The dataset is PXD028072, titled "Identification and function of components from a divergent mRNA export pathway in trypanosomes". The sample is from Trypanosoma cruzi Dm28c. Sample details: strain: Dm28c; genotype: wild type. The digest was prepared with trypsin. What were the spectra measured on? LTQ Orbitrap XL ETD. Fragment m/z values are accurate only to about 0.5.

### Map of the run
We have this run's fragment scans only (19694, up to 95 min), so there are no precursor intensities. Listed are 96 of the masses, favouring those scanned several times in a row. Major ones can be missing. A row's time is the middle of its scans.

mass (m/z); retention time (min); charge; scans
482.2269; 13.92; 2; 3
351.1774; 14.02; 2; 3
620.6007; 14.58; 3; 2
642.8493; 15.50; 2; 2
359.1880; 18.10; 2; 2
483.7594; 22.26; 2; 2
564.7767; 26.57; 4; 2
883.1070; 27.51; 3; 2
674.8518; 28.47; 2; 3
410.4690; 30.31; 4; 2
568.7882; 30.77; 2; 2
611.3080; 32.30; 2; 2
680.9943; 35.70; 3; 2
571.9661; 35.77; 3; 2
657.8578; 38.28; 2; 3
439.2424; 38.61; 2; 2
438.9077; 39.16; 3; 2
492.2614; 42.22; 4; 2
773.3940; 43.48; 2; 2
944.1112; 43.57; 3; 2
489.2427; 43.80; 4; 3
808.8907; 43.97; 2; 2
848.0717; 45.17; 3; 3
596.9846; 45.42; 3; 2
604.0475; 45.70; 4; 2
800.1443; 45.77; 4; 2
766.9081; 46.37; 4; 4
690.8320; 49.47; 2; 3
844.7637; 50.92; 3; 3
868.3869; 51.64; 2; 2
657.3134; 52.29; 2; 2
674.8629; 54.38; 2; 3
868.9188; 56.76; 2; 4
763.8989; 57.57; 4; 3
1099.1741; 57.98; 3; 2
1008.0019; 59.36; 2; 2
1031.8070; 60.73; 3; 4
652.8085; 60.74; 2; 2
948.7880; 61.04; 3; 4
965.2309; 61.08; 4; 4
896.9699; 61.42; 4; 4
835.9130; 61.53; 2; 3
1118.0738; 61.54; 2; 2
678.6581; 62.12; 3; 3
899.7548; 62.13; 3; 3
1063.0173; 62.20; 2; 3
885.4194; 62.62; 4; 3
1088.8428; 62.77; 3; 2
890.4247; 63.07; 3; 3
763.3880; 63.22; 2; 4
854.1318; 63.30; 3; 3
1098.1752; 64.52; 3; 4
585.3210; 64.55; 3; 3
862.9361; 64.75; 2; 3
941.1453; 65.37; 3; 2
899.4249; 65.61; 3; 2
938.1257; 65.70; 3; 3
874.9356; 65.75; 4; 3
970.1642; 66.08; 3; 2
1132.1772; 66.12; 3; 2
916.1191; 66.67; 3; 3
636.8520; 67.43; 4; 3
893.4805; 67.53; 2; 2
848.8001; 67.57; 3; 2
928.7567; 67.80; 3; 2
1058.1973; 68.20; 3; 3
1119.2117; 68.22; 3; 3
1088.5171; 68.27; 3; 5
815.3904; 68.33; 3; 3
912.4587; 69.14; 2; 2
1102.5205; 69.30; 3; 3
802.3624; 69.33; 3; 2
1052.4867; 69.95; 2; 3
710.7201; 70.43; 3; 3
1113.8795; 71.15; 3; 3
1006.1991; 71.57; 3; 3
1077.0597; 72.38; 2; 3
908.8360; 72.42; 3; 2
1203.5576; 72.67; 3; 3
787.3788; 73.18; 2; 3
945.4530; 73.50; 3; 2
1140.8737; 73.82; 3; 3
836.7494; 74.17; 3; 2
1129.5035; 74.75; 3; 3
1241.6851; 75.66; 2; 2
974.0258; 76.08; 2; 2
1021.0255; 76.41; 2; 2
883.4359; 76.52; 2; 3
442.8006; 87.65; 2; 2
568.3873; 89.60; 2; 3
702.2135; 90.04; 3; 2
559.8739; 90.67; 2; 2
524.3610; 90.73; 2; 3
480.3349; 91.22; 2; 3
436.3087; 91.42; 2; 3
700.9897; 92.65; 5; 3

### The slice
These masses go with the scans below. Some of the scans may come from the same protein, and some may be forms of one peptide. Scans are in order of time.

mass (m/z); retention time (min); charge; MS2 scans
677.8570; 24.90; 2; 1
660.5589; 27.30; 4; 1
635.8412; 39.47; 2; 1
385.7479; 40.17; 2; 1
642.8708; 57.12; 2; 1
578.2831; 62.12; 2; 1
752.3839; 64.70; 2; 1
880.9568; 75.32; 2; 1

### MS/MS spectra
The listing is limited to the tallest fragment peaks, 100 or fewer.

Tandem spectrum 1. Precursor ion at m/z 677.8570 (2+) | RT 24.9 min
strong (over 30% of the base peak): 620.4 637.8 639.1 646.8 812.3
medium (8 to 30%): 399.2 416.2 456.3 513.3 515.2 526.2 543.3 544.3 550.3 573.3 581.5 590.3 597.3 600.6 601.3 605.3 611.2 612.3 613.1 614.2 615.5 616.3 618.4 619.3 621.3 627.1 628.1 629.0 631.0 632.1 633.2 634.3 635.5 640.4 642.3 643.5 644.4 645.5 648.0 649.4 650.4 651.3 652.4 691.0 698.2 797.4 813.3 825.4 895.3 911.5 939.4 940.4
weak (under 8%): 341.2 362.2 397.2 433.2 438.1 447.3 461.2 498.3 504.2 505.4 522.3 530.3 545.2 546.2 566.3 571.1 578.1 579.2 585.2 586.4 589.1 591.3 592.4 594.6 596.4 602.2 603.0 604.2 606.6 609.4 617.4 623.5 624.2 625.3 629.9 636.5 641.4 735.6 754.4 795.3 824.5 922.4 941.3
Fragment matches: no assignments
Proposed peptide: no reliable match

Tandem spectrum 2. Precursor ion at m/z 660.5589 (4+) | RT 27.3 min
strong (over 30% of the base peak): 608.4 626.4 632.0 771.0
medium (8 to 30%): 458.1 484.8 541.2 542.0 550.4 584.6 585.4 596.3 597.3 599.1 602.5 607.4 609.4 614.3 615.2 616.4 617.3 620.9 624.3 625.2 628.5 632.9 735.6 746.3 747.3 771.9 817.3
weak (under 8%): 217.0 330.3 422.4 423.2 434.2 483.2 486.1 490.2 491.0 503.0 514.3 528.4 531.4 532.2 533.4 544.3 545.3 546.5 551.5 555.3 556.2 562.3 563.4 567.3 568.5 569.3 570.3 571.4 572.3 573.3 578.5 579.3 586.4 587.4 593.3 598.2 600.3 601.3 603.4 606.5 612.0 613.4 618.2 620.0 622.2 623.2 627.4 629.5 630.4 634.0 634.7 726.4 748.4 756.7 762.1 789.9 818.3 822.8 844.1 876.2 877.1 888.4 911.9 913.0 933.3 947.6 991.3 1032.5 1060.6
Fragment matches: 434.2 y3, 550.4 y10++, 562.3 y4, 608.4 b20+++, 620.9 b13++, 632.0 b21+++, 735.6 b16++, 746.3 y6, 747.3 y6 13C, 771.0 b17++, 817.3 y7, 818.3 y7 13C, 888.4 y8
Proposed peptide: HVEVEGSGGHHGGASAAPNAASPQMQR
Probability: 99%
Protein: MGT2 magnesium transporter (TCDM_10332, V5D3L0)

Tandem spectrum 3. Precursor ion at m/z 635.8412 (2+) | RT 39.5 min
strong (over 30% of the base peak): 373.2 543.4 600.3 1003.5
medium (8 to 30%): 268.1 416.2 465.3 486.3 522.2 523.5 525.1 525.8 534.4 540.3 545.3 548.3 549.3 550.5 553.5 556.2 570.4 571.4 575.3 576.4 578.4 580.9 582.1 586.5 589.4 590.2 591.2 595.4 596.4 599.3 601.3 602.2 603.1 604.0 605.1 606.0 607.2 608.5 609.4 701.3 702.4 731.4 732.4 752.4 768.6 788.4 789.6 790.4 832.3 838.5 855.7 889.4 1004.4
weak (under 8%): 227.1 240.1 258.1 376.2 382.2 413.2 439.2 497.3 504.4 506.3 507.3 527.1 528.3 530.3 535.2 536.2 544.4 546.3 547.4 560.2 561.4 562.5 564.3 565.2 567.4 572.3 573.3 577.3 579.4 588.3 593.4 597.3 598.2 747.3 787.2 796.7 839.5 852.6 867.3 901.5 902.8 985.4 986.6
Fragment matches: 416.2 y3, 465.3 b5-H2O, 543.4 y10++, 570.4 b6, 600.3 y5, 601.3 y5 13C, 701.3 y6, 788.4 y7, 789.6 y7 13C, 901.5 y8
Proposed peptide: ANPSLSTPSLQR
Probability: 99%
Protein: Uncharacterized protein (ECC02_007095, A0A7J6Y162)

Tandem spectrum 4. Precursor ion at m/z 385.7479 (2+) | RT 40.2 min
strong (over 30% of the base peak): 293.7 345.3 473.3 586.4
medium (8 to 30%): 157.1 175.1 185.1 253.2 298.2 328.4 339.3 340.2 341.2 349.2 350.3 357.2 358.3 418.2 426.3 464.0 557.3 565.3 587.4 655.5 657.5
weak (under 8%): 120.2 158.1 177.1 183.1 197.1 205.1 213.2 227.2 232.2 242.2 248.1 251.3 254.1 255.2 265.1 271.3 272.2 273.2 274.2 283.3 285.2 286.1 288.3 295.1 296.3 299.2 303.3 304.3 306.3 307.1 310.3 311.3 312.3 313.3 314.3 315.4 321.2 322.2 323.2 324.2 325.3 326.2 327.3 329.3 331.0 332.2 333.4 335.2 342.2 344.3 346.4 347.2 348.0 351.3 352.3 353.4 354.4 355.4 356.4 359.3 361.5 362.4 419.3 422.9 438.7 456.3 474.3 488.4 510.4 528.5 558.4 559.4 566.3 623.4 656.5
Fragment matches: 157.1 y1-H2O or a2, 175.1 y1, 185.1 b2, 288.3 y2, 293.7 y5++, 298.2 b3, 345.3 y3, 426.3 b4, 473.3 y4, 474.3 y4 13C, 586.4 y5, 587.4 y5 13C, 657.5 y6
Proposed peptide: IAIQGLR
Probability: 90%
Protein: MGT2 magnesium transporter (TCDM_10332, V5D3L0)

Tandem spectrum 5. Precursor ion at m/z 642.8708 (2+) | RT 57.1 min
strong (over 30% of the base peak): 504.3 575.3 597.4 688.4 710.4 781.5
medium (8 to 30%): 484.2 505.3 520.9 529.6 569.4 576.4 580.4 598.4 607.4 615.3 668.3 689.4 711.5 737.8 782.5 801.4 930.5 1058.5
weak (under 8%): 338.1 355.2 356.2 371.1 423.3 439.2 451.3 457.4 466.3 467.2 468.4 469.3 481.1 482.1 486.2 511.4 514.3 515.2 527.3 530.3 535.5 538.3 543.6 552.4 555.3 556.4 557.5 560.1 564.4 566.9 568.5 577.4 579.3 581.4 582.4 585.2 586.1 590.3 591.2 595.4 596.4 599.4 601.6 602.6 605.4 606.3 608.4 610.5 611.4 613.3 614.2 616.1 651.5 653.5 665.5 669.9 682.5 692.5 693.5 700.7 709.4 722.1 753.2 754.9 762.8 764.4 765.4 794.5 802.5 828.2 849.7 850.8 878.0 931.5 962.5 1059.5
Fragment matches: 355.2 b3, 467.2 b4-NH3, 484.2 b4, 486.2 y4-H2O, 504.3 y4, 505.3 y4 13C, 520.9 y9-H2O++, 575.3 y5, 576.4 y5 13C, 579.3 b5-H2O, 580.4 b5-NH3, 597.4 b5, 598.4 b5 13C, 688.4 y6, 689.4 y6 13C, 692.5 b6-H2O, 693.5 b6-NH3, 710.4 b6, 711.5 b6 13C, 781.5 b7, 782.5 b7 13C, 801.4 y7, 802.5 y7 13C, 930.5 y8, 931.5 y8 13C, 1058.5 y9, 1059.5 y9 13C
Proposed peptide: LLQELIAPTMR
Probability: 90%
Alternatives: ILQELIAPTMR [10%]
The sequence fits with Ile and with Leu.
Protein: MGT2 magnesium transporter (TCDM_10332, V5D3L0)

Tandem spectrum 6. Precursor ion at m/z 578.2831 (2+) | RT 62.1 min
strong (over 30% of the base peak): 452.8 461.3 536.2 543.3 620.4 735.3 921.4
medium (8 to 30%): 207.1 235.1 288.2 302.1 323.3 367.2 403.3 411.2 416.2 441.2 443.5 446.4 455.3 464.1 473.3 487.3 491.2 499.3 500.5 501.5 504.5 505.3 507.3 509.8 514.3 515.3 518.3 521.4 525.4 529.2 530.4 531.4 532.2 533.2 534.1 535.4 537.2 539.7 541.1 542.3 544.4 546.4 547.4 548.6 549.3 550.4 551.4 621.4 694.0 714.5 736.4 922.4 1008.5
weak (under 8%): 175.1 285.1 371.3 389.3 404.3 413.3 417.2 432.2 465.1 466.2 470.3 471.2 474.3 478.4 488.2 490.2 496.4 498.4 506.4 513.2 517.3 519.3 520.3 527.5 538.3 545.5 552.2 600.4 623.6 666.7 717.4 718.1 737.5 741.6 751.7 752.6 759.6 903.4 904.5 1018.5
Fragment matches: 175.1 y1, 207.1 a2, 235.1 b2, 288.2 y2, 416.2 y3, 417.2 y3 13C, 461.3 y7++, 536.2 b4, 537.2 b4 13C, 620.4 y5, 621.4 y5 13C, 717.4 y6-H2O, 735.3 y6, 736.4 y6 13C, 903.4 y7-H2O, 921.4 y7, 922.4 y7 13C, 1008.5 y8
Proposed peptide: FSWDGFQLR
Probability: 98%
Protein: Membrane-bound acid phosphatase 2 (TCDM_04757, V5BK91)

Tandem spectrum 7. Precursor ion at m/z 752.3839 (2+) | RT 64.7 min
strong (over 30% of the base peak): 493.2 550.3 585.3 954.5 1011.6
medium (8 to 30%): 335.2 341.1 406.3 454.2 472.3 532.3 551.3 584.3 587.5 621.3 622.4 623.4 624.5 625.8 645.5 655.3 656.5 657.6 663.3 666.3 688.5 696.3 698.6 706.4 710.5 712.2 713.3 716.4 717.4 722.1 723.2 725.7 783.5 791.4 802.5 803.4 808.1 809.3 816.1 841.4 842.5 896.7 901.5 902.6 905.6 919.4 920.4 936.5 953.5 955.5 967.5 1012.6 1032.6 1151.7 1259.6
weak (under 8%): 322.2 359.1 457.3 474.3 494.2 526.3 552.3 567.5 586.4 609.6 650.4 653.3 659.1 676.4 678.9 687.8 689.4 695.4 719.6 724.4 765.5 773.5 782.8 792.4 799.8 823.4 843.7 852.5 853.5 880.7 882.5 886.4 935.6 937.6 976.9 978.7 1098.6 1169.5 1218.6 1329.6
Fragment matches: 335.2 y2, 341.1 b4-H2O, 359.1 b4, 406.3 y3, 454.2 b5-H2O, 472.3 b5, 493.2 y4, 494.2 y4 13C, 532.3 y5-H2O, 550.3 y5, 551.3 y5 13C, 585.3 b6, 586.4 b6 13C, 663.3 y6, 695.4 b7-H2O, 696.3 b7-NH3, 773.5 y7-H2O, 791.4 y7, 792.4 y7 13C, 823.4 b8-H2O, 841.4 b8, 901.5 y8-H2O, 902.6 y8-H2O 13C, 919.4 y8, 920.4 y8 13C, 936.5 b9-H2O, 954.5 b9, 955.5 b9 13C, 1011.6 b10, 1012.6 b10 13C, 1032.6 y9, 1098.6 b11, 1151.7 b12-H2O, 1169.5 b12, 1329.6 b13
Proposed peptide: (ac)-SAGTLLQQIGSAC(cam)R
Probability: 99%
Protein: Uncharacterized protein (ECC02_007095, A0A7J6Y162)

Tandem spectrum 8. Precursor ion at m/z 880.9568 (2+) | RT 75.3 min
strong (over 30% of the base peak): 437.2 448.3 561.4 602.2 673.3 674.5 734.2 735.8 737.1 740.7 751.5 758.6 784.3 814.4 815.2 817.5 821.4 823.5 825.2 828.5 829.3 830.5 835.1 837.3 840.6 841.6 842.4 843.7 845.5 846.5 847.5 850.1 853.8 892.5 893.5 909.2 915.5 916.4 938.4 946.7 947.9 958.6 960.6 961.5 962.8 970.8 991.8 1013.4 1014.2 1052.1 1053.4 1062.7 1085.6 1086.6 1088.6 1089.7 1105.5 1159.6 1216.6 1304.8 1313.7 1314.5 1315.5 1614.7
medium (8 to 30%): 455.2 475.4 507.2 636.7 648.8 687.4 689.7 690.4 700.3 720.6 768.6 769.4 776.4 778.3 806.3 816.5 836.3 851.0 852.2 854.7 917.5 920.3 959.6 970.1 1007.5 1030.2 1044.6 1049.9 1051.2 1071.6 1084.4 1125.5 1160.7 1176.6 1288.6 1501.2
Fragment matches: 437.2 b4-H2O, 448.3 y4, 455.2 b4, 561.4 y5, 602.2 b5, 673.3 b6, 674.5 y6, 769.4 y14++, 784.3 b7-NH3, 816.5 y15-H2O++, 846.5 y8, 847.5 y8 13C, 915.5 b8, 960.6 y9, 1071.6 y10-NH3, 1088.6 y10, 1159.6 y11, 1160.7 y11 13C, 1288.6 y12-H2O, 1313.7 b12, 1314.5 b12 13C, 1614.7 b15
Proposed peptide: (pyro)-QLTEFAQNGDLLSLTK
Probability: 99%
Protein: Outer dynein arm docking complex protein (TCDM_05802, V5BMI0)

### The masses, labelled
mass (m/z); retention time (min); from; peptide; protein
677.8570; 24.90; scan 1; unknown; -
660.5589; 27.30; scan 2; HVEVEGSGGHHGGASAAPNAASPQMQR; MGT2 magnesium transporter (V5D3L0)
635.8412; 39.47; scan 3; ANPSLSTPSLQR; Uncharacterized protein (A0A7J6Y162)
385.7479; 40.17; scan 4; IAIQGLR; MGT2 magnesium transporter (V5D3L0)
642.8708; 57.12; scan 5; LLQELIAPTMR; MGT2 magnesium transporter (V5D3L0)
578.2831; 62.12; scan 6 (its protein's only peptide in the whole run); FSWDGFQLR; Membrane-bound acid phosphatase 2 (V5BK91) (rests on one peptide)
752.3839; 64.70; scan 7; (ac)-SAGTLLQQIGSAC(cam)R; Uncharacterized protein (A0A7J6Y162)
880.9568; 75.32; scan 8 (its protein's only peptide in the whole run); (pyro)-QLTEFAQNGDLLSLTK; Outer dynein arm docking complex protein (V5BMI0) (rests on one peptide)

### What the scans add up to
- Scans 2, 4 and 5: 3 peptides of MGT2 magnesium transporter (TCDM_10332, V5D3L0). These scans cover residues 182-208, 291-301 and 422-428 of its 436 residues.
- Scans 3 and 7: 2 peptides of Uncharacterized protein (ECC02_007095, A0A7J6Y162). These scans cover residues 2-15 and 1096-1107 of its 2113 residues.